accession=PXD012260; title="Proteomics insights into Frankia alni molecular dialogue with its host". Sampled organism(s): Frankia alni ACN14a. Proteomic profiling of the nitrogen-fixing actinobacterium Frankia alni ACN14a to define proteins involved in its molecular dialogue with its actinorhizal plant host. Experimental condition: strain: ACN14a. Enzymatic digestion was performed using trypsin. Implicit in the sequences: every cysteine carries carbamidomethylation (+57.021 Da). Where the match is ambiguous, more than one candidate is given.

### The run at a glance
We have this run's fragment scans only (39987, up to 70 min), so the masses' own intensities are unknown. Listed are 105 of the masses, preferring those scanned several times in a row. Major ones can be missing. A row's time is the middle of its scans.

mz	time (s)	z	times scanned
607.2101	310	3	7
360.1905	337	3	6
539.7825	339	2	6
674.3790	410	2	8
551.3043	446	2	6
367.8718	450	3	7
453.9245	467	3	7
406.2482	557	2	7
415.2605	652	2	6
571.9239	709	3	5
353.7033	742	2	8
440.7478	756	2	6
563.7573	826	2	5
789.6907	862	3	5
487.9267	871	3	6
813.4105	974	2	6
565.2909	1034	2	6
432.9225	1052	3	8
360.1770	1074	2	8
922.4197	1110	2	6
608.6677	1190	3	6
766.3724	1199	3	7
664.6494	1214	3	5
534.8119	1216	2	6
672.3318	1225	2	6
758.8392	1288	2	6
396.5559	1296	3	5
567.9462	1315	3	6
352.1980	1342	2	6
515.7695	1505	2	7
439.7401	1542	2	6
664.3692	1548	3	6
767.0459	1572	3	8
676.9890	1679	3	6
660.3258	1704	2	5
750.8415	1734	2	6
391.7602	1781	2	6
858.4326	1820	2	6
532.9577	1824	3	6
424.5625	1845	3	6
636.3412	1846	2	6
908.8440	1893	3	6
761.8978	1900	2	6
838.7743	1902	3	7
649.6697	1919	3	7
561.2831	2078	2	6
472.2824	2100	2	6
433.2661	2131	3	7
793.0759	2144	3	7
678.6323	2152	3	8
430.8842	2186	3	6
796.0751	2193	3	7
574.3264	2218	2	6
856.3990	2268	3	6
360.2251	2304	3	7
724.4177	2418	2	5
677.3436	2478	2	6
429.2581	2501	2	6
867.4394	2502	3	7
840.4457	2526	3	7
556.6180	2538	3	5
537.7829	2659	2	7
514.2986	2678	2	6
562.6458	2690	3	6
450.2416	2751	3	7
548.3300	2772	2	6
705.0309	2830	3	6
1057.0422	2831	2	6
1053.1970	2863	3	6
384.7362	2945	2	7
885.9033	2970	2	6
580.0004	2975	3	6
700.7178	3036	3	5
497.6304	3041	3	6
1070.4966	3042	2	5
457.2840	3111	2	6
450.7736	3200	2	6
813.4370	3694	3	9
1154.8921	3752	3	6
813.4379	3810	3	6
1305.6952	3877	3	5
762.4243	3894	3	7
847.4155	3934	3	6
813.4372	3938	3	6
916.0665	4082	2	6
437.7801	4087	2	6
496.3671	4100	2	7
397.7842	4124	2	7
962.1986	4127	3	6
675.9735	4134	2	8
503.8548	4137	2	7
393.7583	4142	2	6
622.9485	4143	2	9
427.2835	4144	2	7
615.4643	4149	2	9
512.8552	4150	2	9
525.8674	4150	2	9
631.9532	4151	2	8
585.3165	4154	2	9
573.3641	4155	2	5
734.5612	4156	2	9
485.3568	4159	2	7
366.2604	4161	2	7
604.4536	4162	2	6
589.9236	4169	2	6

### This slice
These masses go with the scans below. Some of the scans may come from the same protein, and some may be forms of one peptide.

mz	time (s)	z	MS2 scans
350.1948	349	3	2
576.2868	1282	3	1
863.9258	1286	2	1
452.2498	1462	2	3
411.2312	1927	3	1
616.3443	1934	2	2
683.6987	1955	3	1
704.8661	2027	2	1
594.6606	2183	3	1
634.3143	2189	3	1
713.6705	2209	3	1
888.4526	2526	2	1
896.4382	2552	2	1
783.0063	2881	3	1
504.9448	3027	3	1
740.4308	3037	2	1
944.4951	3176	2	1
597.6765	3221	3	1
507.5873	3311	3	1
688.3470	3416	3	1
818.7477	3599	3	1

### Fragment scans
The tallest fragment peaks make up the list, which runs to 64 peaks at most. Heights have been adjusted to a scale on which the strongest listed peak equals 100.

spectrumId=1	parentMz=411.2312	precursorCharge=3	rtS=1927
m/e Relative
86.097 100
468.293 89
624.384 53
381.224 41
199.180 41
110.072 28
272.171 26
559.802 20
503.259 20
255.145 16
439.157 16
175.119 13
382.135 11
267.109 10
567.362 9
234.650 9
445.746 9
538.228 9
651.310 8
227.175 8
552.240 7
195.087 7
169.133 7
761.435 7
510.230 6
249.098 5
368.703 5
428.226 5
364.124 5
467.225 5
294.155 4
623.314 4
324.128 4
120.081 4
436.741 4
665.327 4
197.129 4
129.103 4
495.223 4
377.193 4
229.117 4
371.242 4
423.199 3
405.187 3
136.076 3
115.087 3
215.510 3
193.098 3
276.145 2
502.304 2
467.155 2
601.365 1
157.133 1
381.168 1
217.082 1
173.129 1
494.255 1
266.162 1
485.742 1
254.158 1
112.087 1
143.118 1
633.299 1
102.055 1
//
Marked peaks: imm L/I 86.10 | y4 468.29 | y6 624.38 | y7²⁺ 381.22 | a2 199.18 | imm H 110.07 | y2 272.17 | y10²⁺ 559.80 | y9²⁺ 503.26 | y2-NH3 255.15 | internal DEHG 439.16 | y1 175.12 | internal DEH 382.14 | internal EH 267.11 | y5 567.36 | y4²⁺ 234.65 | y8²⁺ 445.75 | b2 227.18 | internal HG 195.09 | internal VP-CO 169.13 | y7 761.44 | internal EH-H2O 249.10 | internal DEH-H2O 364.12 | internal HGV 294.16 | internal EHG 324.13 | y8-H2O²⁺ 436.74 | b6 665.33 | internal VP 197.13 | internal LDEH 495.22 | internal LD 229.12 | y3 371.24 | internal EHGV 423.20 | y9-H2O²⁺ 494.26 | imm R-NH3 112.09 | imm E 102.06
Potential peptides: {"LLDEHGVPVPR": "99%"}

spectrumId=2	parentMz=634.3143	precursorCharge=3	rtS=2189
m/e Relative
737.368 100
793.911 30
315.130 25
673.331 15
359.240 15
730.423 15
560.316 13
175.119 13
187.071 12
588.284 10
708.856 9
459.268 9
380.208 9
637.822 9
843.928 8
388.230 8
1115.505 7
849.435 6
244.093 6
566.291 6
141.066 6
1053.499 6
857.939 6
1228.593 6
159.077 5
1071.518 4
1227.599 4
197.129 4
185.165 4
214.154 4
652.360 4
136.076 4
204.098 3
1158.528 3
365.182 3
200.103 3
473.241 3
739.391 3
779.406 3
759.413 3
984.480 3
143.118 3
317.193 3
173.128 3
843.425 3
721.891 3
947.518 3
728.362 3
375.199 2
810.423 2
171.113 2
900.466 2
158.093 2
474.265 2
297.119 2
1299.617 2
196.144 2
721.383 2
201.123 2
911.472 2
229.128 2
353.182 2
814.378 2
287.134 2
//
Marked peaks: y14²⁺ 737.37 | y15²⁺ 793.91 | b3 315.13 | y3 359.24 | y1 175.12 | b2 187.07 | y10²⁺ 588.28 | y13²⁺ 708.86 | y6²⁺ 380.21 | y11²⁺ 637.82 | internal DQ 244.09 | y16²⁺ 857.94 | a2 159.08 | y10-NH3 1158.53 | internal GAA 200.10 | y8²⁺ 473.24 | y6 759.41 | internal IG-CO 143.12 | y14-H2O²⁺ 728.36 | internal IG 171.11 | y1-NH3 158.09 | y4 474.27 | b3-H2O 297.12 | y2-NH3 229.13 | a3 287.13
Potential peptides: {"ADQIGAAVTEADREDLAR": "99%"}
Probably co-isolated: VTYSHPEVASVGLTAAAAR, charge 3, m/z 634.00; its peaks: b2 201.12 | y3 317.19 | y4 388.23 | y5 459.27 | y6 560.32 | y8 730.42 | b7 814.38 | b9 984.48 | b12 1227.60

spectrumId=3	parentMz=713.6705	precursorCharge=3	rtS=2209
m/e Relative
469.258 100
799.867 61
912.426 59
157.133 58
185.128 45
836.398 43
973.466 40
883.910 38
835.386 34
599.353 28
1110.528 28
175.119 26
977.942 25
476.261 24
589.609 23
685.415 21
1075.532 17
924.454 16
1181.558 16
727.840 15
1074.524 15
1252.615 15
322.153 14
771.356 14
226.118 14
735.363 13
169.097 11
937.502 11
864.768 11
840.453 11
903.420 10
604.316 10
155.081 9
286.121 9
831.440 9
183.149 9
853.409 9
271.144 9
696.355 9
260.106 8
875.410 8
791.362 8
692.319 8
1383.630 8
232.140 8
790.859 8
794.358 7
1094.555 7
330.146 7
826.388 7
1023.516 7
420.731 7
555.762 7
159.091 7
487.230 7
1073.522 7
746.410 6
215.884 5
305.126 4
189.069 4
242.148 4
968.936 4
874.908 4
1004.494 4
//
Marked peaks: y15²⁺ 799.87 | y18²⁺ 912.43 | a2 157.13 | b2 185.13 | y7 836.40 | y8 973.47 | y17²⁺ 883.91 | y16²⁺ 835.39 | y9 1110.53 | y1 175.12 | y19²⁺ 977.94 | y4 476.26 | y10 1181.56 | y13²⁺ 727.84 | y11 1252.62 | y14²⁺ 771.36 | internal QP 226.12 | y6 735.36 | internal PA 169.10 | y18-H2O²⁺ 903.42 | y5 604.32 | internal GP 155.08 | internal MGP 286.12 | internal MQ 260.11 | y17-NH3²⁺ 875.41 | y15-NH3²⁺ 791.36 | y12²⁺ 692.32 | y12 1383.63 | y2 232.14 | y15-H2O²⁺ 790.86 | y16-H2O²⁺ 826.39 | y9²⁺ 555.76 | y8²⁺ 487.23 | internal MG 189.07 | y19-H2O²⁺ 968.94 | y17-H2O²⁺ 874.91
Potential peptides: {"ALMGPAGSAMAAHHTMQPFGR": "99%"}

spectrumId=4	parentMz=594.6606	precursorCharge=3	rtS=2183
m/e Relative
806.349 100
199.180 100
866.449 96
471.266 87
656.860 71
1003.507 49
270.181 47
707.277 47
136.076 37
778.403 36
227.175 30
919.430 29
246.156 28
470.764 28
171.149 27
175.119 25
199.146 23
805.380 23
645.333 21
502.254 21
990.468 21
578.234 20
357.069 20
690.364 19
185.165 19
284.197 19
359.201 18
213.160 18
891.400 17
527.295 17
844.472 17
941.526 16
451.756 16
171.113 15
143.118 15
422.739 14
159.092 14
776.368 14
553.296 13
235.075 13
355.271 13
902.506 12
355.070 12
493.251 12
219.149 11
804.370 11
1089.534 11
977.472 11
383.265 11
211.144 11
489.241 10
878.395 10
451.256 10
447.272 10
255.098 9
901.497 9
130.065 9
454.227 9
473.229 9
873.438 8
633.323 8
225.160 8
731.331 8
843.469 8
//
Marked peaks: a2 199.18 | y8 866.45 | y12²⁺ 656.86 | y9 1003.51 | y15²⁺ 778.40 | b2 227.18 | y1 175.12 | y9²⁺ 502.25 | b3 284.20 | y3 359.20 | y5 527.30 | y9-H2O²⁺ 493.25 | internal PLVH 447.27
Potential peptides: {"LLGADPLVHPNQPASPR": "99%"}

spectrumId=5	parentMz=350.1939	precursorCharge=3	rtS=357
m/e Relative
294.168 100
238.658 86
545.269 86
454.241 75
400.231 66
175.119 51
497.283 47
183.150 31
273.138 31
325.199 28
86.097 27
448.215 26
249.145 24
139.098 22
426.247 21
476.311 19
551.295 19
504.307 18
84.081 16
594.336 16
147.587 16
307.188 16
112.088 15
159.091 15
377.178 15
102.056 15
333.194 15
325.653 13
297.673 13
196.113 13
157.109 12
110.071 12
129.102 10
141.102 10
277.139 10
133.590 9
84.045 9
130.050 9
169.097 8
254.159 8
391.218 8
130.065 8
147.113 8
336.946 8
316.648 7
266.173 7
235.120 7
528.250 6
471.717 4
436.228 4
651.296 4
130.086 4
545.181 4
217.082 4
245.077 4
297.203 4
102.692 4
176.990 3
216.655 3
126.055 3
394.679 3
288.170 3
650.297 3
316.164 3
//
Marked peaks: b2 294.17 | y5 545.27 | y1 175.12 | y5²⁺ 273.14 | imm L/I 86.10 | y4 448.22 | a4 476.31 | b4 504.31 | b2²⁺ 147.59 | imm R-NH3 112.09 | y3 377.18 | b3²⁺ 196.11 | y1-H2O 157.11 | imm H 110.07 | b2-NH3 277.14 | b3 391.22 | a2 266.17
Potential peptides: {"RHPLPASDR": "99%"}

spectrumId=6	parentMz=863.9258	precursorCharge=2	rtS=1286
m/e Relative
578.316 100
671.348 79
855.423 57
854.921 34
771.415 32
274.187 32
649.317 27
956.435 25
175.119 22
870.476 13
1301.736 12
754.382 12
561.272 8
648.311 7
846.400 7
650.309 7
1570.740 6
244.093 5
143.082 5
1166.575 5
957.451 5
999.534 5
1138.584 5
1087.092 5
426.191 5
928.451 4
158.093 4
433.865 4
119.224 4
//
Marked peaks: y11²⁺ 578.32 | y13²⁺ 671.35 | parent-NH3²⁺ 855.42 | parent-H2O²⁺ 854.92 | y8 771.42 | b9 956.44 | y1 175.12 | y9 870.48 | y8-NH3 754.38 | y6 561.27 | internal QD 244.09 | b2 143.08 | b11 1166.58 | y10 999.53 | y11-NH3 1138.58 | a9 928.45 | y1-NH3 158.09
Potential peptides: {"AAQDADREVPISGANGR": "99%"}

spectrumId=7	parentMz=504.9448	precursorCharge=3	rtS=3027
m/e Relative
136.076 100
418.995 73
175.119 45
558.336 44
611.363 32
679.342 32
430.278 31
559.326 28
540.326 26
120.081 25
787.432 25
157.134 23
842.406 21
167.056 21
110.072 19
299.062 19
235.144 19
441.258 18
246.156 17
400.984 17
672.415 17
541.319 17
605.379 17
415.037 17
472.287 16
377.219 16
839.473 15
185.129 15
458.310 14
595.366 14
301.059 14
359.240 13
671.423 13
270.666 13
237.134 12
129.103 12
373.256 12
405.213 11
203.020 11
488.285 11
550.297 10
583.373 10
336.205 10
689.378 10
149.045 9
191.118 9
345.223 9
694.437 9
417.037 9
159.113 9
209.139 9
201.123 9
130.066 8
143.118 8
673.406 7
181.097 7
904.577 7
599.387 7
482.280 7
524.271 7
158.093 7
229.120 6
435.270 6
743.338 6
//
Marked peaks: imm Y 136.08 | y1 175.12 | y5 558.34 | b6 679.34 | y4 430.28 | b7 842.41 | imm H 110.07 | y2 246.16 | y3 359.24 | y6 671.42 | b2 237.13 | internal YLQ 405.21 | b5 550.30 | b3 336.21 | a2 209.14 | y1-NH3 158.09 | b4 435.27
Potential peptides: {"HVVVDEYLQALAR": "99%"}

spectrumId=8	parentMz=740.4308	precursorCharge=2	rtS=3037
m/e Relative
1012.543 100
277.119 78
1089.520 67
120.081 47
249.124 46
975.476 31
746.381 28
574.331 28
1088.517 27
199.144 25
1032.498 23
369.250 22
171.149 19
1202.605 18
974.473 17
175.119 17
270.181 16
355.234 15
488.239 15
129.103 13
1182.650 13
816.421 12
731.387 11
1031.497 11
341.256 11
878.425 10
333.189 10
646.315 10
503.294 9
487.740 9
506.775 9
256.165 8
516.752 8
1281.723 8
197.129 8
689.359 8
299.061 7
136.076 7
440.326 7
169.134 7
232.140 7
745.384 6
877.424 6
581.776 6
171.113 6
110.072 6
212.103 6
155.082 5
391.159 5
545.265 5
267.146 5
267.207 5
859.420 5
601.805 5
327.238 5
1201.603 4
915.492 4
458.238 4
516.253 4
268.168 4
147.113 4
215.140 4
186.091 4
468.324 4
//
Marked peaks: y10 1012.54 | b2 199.14 | internal VVGL 369.25 | a2 171.15 | y1 175.12 | internal VGL 270.18 | b4 355.23 | y12 1182.65 | y8 816.42 | y6 646.32 | y10²⁺ 506.78 | internal VVG 256.17 | y13 1281.72 | y7 745.38 | y5 545.27 | a4 327.24 | y9 915.49 | y4 458.24 | internal GLP 268.17
Potential peptides: {"VVVGLPVAVTSAPDR": "99%"}
Probably co-isolated: FEIGGPMGDAGLTGR, charge 2, m/z 739.36; its peaks: y2 232.14 | b2 277.12 | y3 333.19 | y5 503.29 | y6 574.33 | y7 689.36 | y8 746.38 | y9 877.42 | y10 974.47 | y11 1031.50 | y12 1088.52 | y13 1201.60

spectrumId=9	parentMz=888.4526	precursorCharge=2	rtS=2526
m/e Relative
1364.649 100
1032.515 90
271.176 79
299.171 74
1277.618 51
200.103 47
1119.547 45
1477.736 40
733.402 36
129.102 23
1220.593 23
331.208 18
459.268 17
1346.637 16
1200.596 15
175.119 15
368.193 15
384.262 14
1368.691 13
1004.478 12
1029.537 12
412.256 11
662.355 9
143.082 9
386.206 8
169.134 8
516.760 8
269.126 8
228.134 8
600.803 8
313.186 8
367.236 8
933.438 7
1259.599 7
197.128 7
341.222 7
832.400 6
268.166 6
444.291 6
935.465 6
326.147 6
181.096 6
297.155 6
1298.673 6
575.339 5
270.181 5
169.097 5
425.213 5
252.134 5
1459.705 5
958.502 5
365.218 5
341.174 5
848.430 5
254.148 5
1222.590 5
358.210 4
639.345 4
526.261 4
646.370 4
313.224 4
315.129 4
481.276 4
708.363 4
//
Marked peaks: y14 1364.65 | y10 1032.52 | a4 271.18 | b4 299.17 | y13 1277.62 | b3 200.10 | y11 1119.55 | y15 1477.74 | y7 733.40 | y12 1220.59 | y3 331.21 | y14-H2O 1346.64 | y1 175.12 | a5 384.26 | b5 412.26 | b2 143.08 | y10²⁺ 516.76 | internal AGV 228.13 | y13-H2O 1259.60 | y4 444.29 | y9 935.47 | y5 575.34 | internal GVI 270.18 | y8 848.43 | b8-H2O 639.35 | y6 646.37 | b6-H2O 481.28
Potential peptides: {"AAGVISGTSPSDSAMIGVR": "99%"}

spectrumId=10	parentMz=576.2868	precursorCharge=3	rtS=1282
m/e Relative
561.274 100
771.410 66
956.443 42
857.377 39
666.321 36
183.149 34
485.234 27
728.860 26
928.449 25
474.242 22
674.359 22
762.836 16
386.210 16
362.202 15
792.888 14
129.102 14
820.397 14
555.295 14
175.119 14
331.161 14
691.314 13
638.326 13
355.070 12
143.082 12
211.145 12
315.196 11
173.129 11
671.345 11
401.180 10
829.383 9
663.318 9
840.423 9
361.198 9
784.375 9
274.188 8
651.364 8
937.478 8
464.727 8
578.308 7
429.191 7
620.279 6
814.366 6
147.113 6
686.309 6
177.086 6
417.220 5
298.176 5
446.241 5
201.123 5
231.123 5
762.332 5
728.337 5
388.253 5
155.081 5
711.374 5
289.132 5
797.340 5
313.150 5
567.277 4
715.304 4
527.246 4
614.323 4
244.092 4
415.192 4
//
Same neutral mass as scan 6, in a different charge state and at about the same time. The peaks in common include that scan's b2, b9, y1, y6, y8 and y13²⁺.
Marked peaks: y6 561.27 | y8 771.41 | b9 956.44 | b8 857.38 | internal PI-CO 183.15 | y14²⁺ 728.86 | a9 928.45 | y5 474.24 | y7 674.36 | y8²⁺ 386.21 | y15²⁺ 792.89 | y1 175.12 | b2 143.08 | internal PI 211.15 | internal IS-CO 173.13 | y13²⁺ 671.35 | internal DRE 401.18 | a8 829.38 | y15-NH3²⁺ 784.38 | b8²⁺ 429.19 | y4 417.22 | internal PIS 298.18 | internal IS 201.12 | b7 728.34 | b10²⁺ 527.25 | internal QD 244.09
Potential peptides: {"AAQDADREVPISGANGR": "99%"}

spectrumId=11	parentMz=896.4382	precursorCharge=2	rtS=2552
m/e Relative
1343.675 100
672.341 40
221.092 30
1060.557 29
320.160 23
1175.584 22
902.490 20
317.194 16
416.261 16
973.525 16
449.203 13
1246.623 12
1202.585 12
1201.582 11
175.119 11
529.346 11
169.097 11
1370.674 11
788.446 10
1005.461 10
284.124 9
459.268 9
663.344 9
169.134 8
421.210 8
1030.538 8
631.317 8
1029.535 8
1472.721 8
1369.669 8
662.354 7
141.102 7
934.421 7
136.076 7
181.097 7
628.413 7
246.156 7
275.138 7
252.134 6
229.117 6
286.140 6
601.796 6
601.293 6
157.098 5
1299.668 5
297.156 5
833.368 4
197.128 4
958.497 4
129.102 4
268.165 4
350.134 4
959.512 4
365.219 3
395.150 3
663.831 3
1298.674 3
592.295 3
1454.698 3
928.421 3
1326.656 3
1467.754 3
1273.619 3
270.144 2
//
Marked peaks: y13 1343.68 | y13²⁺ 672.34 | b2 221.09 | y10 1060.56 | b3 320.16 | y11 1175.58 | y8 902.49 | y3 317.19 | y4 416.26 | y9 973.53 | b4 449.20 | y12 1246.62 | y1 175.12 | y5 529.35 | internal PA 169.10 | y7 788.45 | internal PAD 284.12 | a4 421.21 | y14 1472.72 | internal PA-CO 141.10 | imm Y 136.08 | y6 628.41 | y2 246.16 | internal VE 229.12 | internal GVE 286.14 | internal GV 157.10 | internal GV-CO 129.10 | y13-NH3²⁺ 663.83 | y14-H2O 1454.70 | y13-NH3 1326.66
Potential peptides: {"YGVEPADSANCVIVAAR": "99%"}

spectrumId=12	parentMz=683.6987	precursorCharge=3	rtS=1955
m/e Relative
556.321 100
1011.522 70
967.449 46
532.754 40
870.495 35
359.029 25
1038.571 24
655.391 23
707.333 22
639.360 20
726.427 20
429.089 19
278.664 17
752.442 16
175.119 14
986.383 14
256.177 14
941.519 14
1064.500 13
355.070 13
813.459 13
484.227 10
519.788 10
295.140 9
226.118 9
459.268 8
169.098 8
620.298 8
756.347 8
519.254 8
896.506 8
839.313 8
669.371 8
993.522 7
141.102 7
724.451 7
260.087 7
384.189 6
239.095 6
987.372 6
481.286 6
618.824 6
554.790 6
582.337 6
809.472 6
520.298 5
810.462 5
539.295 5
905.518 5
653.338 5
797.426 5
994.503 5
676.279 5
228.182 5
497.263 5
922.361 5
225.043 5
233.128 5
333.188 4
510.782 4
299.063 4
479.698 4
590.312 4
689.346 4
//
Marked peaks: y6 556.32 | b11 1011.52 | y12 1038.57 | y7 655.39 | b7 639.36 | y8 726.43 | y6²⁺ 278.66 | b8 752.44 | y1 175.12 | b2 256.18 | y11 941.52 | y9 813.46 | y12²⁺ 519.79 | internal PGA 226.12 | y5 459.27 | internal PA 169.10 | b11-H2O 993.52 | internal PA-CO 141.10 | a8 724.45 | internal GSD 260.09 | internal PGATG 384.19 | b5 481.29 | b14²⁺ 618.82 | b12²⁺ 554.79 | b6 582.34 | b9 809.47 | y6-NH3 539.30 | b15-H2O²⁺ 653.34 | b11-NH3 994.50 | a2 228.18 | b11-H2O²⁺ 497.26 | y12-H2O²⁺ 510.78 | b13²⁺ 590.31 | b16-NH3²⁺ 689.35
Potential peptides: {"RVPGATGIGSDPAGSAVPGAGVR": "99%"}
Probably co-isolated: YM[+15.9949]HNYNFPPYSTGETGR, charge 3, m/z 683.96; its peaks: y3 333.19 | y5 519.25 | y6 620.30 | y7 707.33 | b6 839.31 | y9 967.45 | b7 986.38 | y10 1064.50

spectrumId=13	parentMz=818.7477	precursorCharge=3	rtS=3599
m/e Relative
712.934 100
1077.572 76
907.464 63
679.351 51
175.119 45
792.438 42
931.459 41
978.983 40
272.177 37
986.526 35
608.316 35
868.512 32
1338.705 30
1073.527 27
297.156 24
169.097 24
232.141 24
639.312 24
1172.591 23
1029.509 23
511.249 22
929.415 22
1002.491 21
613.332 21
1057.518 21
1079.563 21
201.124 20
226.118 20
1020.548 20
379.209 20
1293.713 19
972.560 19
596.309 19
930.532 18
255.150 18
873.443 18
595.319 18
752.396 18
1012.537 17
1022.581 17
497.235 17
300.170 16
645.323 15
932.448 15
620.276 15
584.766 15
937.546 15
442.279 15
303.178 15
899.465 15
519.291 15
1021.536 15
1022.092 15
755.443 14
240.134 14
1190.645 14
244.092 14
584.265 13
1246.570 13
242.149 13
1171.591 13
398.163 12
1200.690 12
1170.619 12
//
Marked peaks: y10 1077.57 | y8 907.46 | y6 679.35 | y1 175.12 | y7 792.44 | y5 608.32 | y2 232.14 | b6 613.33 | y9 1020.55 | y3 379.21 | b6-NH3 596.31 | b6-H2O 595.32 | b5-NH3 497.24 | y11 1190.65 | b12-H2O 1246.57 | b4-NH3 398.16
Potential peptides: {"QTGQVVSNDFTSLGIDLATQFGR": "99%"}

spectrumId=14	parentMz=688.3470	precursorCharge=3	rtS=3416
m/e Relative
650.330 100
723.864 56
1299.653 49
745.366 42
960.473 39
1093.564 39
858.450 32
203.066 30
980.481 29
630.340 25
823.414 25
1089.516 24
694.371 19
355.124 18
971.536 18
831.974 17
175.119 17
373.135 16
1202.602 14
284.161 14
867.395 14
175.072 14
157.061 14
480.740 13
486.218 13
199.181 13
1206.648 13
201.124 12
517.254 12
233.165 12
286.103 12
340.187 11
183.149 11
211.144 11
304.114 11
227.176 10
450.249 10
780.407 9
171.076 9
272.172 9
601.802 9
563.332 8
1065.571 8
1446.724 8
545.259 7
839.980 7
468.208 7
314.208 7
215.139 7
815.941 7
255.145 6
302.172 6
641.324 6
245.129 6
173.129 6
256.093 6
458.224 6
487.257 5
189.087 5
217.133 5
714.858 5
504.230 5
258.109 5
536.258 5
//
Marked peaks: y10²⁺ 650.33 | y11²⁺ 723.86 | y10 1299.65 | y7 960.47 | b2 203.07 | y6 823.41 | y8 1089.52 | y5 694.37 | y1 175.12 | b4-H2O 373.14 | y9 1202.60 | internal TSL-H2O 284.16 | a2 175.07 | y7²⁺ 480.74 | b5-H2O 486.22 | internal LI-CO 199.18 | internal SL 201.12 | b3-H2O 286.10 | internal PLE 340.19 | internal PL-CO 183.15 | internal PL 211.14 | b3 304.11 | internal LI 227.18 | y3 450.25 | y12²⁺ 780.41 | internal TS-H2O 171.08 | y9²⁺ 601.80 | y4 563.33 | y11 1446.72 | y8²⁺ 545.26 | internal SLI 314.21 | internal TSL 302.17 | y10-H2O²⁺ 641.32 | internal FP 245.13 | internal SL-CO 173.13 | internal FPLE 487.26 | internal TS 189.09 | internal FP-CO 217.13 | y11-H2O²⁺ 714.86 | b5 504.23 | y8-H2O²⁺ 536.26
Potential peptides: {"SDTSLIFPLEHEMLFQR": "99%"}

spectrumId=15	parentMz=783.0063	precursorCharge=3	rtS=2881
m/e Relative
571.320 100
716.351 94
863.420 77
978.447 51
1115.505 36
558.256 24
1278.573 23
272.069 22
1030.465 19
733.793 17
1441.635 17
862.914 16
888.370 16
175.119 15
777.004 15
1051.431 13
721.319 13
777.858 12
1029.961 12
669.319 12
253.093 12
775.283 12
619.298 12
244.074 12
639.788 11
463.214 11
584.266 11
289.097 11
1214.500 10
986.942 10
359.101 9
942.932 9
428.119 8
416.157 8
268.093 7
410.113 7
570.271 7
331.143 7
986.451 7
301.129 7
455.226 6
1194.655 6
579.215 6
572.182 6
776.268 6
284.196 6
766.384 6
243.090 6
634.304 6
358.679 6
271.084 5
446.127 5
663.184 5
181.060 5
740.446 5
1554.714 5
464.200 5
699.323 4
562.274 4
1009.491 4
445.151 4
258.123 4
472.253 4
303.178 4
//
Marked peaks: y7 716.35 | y8 863.42 | y9 978.45 | y10 1115.51 | y10²⁺ 558.26 | y11 1278.57 | b2-NH3 272.07 | y18²⁺ isotope 1030.47 | b12-H2O²⁺ 733.79 | y12 1441.64 | y15²⁺ 862.91 | b8-H2O 888.37 | y1 175.12 | parent-H2O³⁺ 777.00 | b9-H2O 1051.43 | y12²⁺ 721.32 | y13²⁺ 777.86 | y18²⁺ 1029.96 | internal HD 253.09 | b7-H2O 775.28 | y6 619.30 | y11²⁺ 639.79 | b2 289.10 | b10-H2O 1214.50 | b3-NH3 359.10 | y16²⁺ 942.93 | internal YHD 416.16 | internal CGL 331.14 | y17²⁺ 986.45 | internal YH 301.13 | b7-NH3 776.27 | internal GLL 284.20 | y7²⁺ 358.68 | b2-H2O 271.08 | b6-NH3 663.18 | y13 1554.71 | y7-NH3 699.32 | y5 562.27 | b4-H2O 445.15 | y3 303.18
Potential peptides: {"QCSSCGLLYYHDFPGVCAGR": "99%"}

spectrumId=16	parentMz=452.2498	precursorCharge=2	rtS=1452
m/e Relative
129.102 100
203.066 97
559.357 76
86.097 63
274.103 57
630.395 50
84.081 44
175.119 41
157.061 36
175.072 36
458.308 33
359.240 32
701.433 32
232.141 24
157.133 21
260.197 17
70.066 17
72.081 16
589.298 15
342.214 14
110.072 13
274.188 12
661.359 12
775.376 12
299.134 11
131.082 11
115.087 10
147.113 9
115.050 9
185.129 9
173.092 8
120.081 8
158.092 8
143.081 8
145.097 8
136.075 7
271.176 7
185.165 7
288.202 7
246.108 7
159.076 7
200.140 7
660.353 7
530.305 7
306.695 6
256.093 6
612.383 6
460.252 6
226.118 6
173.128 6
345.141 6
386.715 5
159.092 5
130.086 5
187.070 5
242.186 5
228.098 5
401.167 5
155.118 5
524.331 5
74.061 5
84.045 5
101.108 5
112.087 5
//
Marked peaks: b2 203.07 | y5 559.36 | imm L/I 86.10 | b3 274.10 | y6 630.40 | y1 175.12 | a2 175.07 | y4 458.31 | y3 359.24 | y7 701.43 | internal AL-CO 157.13 | imm V 72.08 | y3-NH3 342.21 | internal AA-CO 115.09 | internal AL 185.13 | internal AT 173.09 | y1-NH3 158.09 | internal AA 143.08 | internal AT-CO 145.10 | y2-NH3 271.18 | y2 288.20 | a3 246.11 | internal DA-CO 159.08 | y6-H2O²⁺ 306.70 | b3-H2O 256.09 | y6-H2O 612.38 | b4 345.14 | internal DA 187.07 | imm T 74.06 | imm R-NH3 112.09
Potential peptides: {"SDAATVALR": "99%"}

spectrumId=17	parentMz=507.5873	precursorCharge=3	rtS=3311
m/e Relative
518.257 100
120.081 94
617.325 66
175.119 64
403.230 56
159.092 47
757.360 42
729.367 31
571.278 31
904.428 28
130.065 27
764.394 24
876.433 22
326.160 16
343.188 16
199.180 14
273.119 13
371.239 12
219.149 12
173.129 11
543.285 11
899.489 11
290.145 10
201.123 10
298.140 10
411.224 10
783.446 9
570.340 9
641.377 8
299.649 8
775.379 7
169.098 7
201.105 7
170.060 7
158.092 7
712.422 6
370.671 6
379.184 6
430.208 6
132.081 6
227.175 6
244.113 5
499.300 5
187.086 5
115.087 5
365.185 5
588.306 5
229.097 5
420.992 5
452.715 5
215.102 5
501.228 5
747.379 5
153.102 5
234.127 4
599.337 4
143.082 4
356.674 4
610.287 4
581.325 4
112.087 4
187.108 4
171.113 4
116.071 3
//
Marked peaks: y4 518.26 | imm F 120.08 | y5 617.33 | y1 175.12 | y3 403.23 | imm W 159.09 | b5 757.36 | a5 729.37 | b4 571.28 | b6 904.43 | y6 764.39 | a6 876.43 | b2-NH3 326.16 | b2 343.19 | y2-NH3 273.12 | a4 543.29 | y2 290.15 | y1-NH3 158.09 | b5-NH3²⁺ 370.67 | b5²⁺ 379.18 | b6²⁺ 452.72 | internal VD 215.10 | y4-NH3 501.23 | imm R-NH3 112.09 | internal VD-CO 187.11
Potential peptides: {"WRPMWFVDIDR": "99%"}

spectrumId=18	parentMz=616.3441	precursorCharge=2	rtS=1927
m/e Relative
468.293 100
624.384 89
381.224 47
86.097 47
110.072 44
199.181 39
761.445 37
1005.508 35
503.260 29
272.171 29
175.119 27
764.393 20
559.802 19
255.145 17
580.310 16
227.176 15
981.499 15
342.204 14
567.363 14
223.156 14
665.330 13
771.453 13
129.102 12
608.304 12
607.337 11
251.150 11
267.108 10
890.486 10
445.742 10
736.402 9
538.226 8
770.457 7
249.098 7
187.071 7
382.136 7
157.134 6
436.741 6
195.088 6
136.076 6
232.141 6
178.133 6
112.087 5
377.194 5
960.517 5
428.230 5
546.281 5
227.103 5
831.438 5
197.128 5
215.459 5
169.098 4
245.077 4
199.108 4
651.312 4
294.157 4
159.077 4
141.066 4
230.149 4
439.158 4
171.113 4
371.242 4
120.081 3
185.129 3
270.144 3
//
The same neutral mass as scan 1, in a different charge state and at about the same time. The peaks in common include scan 1's y4, y5, y6, y7, y7²⁺, y8²⁺, y9²⁺ and y10²⁺.
Marked peaks: y4 468.29 | y6 624.38 | y7²⁺ 381.22 | imm L/I 86.10 | imm H 110.07 | a2 199.18 | y7 761.45 | y9 1005.51 | y9²⁺ 503.26 | y2 272.17 | y1 175.12 | b7 764.39 | y10²⁺ 559.80 | y2-NH3 255.15 | a5 580.31 | b2 227.18 | b3 342.20 | y5 567.36 | b6 665.33 | b5 608.30 | parent-H2O²⁺ 607.34 | internal EH 267.11 | y8 890.49 | y8²⁺ 445.74 | a7 736.40 | internal EH-H2O 249.10 | internal DEH 382.14 | y8-H2O²⁺ 436.74 | internal HG 195.09 | imm R-NH3 112.09 | b9 960.52 | internal VP 197.13 | internal DE 245.08 | internal HGV 294.16 | internal DEHG 439.16 | y3 371.24
Potential peptides: {"LLDEHGVPVPR": "99%"}

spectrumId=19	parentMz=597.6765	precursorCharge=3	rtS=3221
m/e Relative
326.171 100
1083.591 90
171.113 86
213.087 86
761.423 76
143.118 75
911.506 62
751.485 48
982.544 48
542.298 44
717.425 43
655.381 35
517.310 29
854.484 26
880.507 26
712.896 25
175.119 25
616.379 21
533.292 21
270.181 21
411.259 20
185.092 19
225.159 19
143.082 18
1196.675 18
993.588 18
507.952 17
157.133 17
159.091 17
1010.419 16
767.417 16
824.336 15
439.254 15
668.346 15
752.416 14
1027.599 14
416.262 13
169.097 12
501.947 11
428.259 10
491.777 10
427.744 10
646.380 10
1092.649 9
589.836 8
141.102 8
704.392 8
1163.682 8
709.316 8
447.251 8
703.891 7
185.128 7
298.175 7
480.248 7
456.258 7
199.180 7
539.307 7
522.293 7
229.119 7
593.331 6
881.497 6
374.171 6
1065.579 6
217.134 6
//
Marked peaks: internal PDL 326.17 | y11 1083.59 | b2 171.11 | internal PD 213.09 | y15²⁺ 761.42 | a2 143.12 | y9 911.51 | y10 982.54 | y11²⁺ 542.30 | y7 717.43 | y13²⁺ 655.38 | y5 517.31 | y8 854.48 | b9 880.51 | y14²⁺ 712.90 | y1 175.12 | y6 616.38 | y11-H2O²⁺ 533.29 | b3 270.18 | internal PD-CO 185.09 | y12 1196.68 | y15³⁺ 507.95 | internal LA-CO 157.13 | internal PDLI 439.25 | y15-H2O²⁺ 752.42 | y4 416.26 | y10²⁺ 491.78 | y8²⁺ 427.74 | y13-H2O²⁺ 646.38 | y12-H2O²⁺ 589.84 | y14-H2O²⁺ isotope 704.39 | y9-H2O²⁺ 447.25 | y14-H2O²⁺ 703.89 | internal LA 185.13 | y9²⁺ 456.26 | internal DL 229.12 | y11-H2O 1065.58
Potential peptides: {"GLVPDLITAGHTVTGLAR": "99%"}

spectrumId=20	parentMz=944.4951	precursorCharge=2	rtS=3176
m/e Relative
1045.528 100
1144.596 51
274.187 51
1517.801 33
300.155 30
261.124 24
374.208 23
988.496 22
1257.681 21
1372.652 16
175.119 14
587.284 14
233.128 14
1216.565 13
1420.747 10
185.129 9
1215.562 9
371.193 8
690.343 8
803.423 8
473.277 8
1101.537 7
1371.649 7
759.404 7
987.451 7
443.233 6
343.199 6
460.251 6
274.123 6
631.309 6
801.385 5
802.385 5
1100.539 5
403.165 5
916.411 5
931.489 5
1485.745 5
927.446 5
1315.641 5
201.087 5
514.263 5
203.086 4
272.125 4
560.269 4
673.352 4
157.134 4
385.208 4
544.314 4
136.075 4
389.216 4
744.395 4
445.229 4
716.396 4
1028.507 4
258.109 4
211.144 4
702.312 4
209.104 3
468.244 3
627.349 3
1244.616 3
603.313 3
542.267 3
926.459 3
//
Marked peaks: y10 1045.53 | y11 1144.60 | y2 274.19 | y14 1517.80 | b3 300.16 | internal PY 261.12 | internal PYL 374.21 | y12 1257.68 | y1 175.12 | internal PY-CO 233.13 | y13 1420.75 | b2 185.13 | b4 371.19 | y6 690.34 | y7 803.42 | internal PYLV 473.28 | y14²⁺ 759.40 | a4 343.20 | y4 460.25 | b6 631.31 | y8 931.49 | internal EA 201.09 | y10-H2O²⁺ 514.26 | a2 157.13 | imm Y 136.08 | y3 389.22 | b7 744.40 | a7 716.40 | y10-NH3 1028.51 | internal ADA 258.11 | b5 468.24 | a6 603.31
Potential peptides: {"LADAPYLVGGQLTEADVR": "99%"}

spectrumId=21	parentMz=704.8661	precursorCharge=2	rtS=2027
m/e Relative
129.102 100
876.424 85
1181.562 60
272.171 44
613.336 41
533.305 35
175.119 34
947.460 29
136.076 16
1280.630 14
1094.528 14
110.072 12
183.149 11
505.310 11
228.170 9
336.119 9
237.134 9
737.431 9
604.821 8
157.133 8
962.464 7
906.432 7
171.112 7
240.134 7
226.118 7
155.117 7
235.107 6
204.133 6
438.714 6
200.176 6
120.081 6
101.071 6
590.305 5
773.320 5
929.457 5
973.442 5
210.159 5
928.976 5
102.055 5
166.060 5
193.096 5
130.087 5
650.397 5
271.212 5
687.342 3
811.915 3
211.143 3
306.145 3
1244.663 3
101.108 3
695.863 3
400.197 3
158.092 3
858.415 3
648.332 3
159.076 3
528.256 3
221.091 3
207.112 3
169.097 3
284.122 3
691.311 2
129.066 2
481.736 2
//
Marked peaks: b8 876.42 | y11 1181.56 | b6-NH3 613.34 | b5 533.31 | y1 175.12 | y9 947.46 | y12 1280.63 | y10 1094.53 | a5 505.31 | b2 228.17 | internal AV 171.11 | internal SF 235.11 | b8²⁺ 438.71 | a2 200.18 | imm F 120.08 | y9-H2O 929.46 | b2-H2O 210.16 | b2-NH3 211.14 | internal SFA 306.15 | a1 101.11 | parent-H2O²⁺ 695.86 | y1-NH3 158.09 | b8-H2O 858.42 | y6 648.33 | internal SF-CO 207.11 | internal AP 169.10
Potential peptides: {"KVSFAPMDTAVSR": "99%"}

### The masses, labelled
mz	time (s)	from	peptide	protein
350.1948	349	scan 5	RHPLPASDR	Aminoglycoside phosphotransferase domain-containing protein (Q0RSC5)
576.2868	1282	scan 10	AAQDADREVPISGANGR	Oxidoreductase (Q0RTK1)
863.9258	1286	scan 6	AAQDADREVPISGANGR	Oxidoreductase (Q0RTK1)
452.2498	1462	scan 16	SDAATVALR	Oxidoreductase (Q0RTK1)
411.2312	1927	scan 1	LLDEHGVPVPR	Aminoglycoside phosphotransferase domain-containing protein (Q0RSC5)
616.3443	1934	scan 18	LLDEHGVPVPR	Aminoglycoside phosphotransferase domain-containing protein (Q0RSC5)
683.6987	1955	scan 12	RVPGATGIGSDPAGSAVPGAGVR	Monooxygenase (Q0REU5)
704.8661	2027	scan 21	KVSFAPMDTAVSR	YbaK/aminoacyl-tRNA synthetase-associated domain-containing protein (Q0RC21)
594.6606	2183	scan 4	LLGADPLVHPNQPASPR	Monooxygenase (Q0REU5)
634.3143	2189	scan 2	ADQIGAAVTEADREDLAR	Aminoglycoside phosphotransferase domain-containing protein (Q0RSC5)
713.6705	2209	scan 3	ALMGPAGSAMAAHHTMQPFGR	Aminoglycoside phosphotransferase domain-containing protein (Q0RSC5)
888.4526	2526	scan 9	AAGVISGTSPSDSAMIGVR	Aminoglycoside phosphotransferase domain-containing protein (Q0RSC5)
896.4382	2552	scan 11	YGVEPADSANCVIVAAR	YbaK/aminoacyl-tRNA synthetase-associated domain-containing protein (Q0RC21)
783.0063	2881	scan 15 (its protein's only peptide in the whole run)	QCSSCGLLYYHDFPGVCAGR	Uncharacterized protein (Q0RI25) (rests on one peptide)
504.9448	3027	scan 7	HVVVDEYLQALAR	Aminoglycoside phosphotransferase domain-containing protein (Q0RSC5)
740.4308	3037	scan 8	VVVGLPVAVTSAPDR	Monooxygenase (Q0REU5)
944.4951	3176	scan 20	LADAPYLVGGQLTEADVR	Glutathione S-transferase enzyme with thioredoxin-like domain (Q0RI96)
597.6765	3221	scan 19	GLVPDLITAGHTVTGLAR	Oxidoreductase (Q0RTK1)
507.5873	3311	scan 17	WRPMWFVDIDR	Aminoglycoside phosphotransferase domain-containing protein (Q0RSC5)
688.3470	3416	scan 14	SDTSLIFPLEHEMLFQR	Aminoglycoside phosphotransferase domain-containing protein (Q0RSC5)
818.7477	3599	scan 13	QTGQVVSNDFTSLGIDLATQFGR	Glutathione S-transferase enzyme with thioredoxin-like domain (Q0RI96)

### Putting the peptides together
- Scans 1, 2, 3, 5, 7, 9, 14, 17 and 18: 8 peptides of Aminoglycoside phosphotransferase domain-containing protein (FRAAL0871, Q0RSC5). These scans cover residues 9-19, 33-60, 91-103, 114-132, 158-166, 342-359 and 403-423 of its 426 residues.
- Scans 4, 8 and 12: 3 peptides of Monooxygenase (FRAAL5377, Q0REU5). These scans cover residues 136-158, 213-227 and 301-317 of its 320 residues.
- Scans 6, 10, 16 and 19: 3 peptides of Oxidoreductase (FRAAL0422, Q0RTK1). These scans cover residues 15-41 and 133-149 of its 311 residues.
- Scans 11 and 21: 2 peptides of YbaK/aminoacyl-tRNA synthetase-associated domain-containing protein (FRAAL6385, Q0RC21). These scans cover residues 52-68 and 100-112 of its 175 residues.
- Scans 13 and 20: 2 peptides of Glutathione S-transferase enzyme with thioredoxin-like domain (FRAAL4133, Q0RI96). These scans cover residues 162-184 and 239-256 of its 323 residues.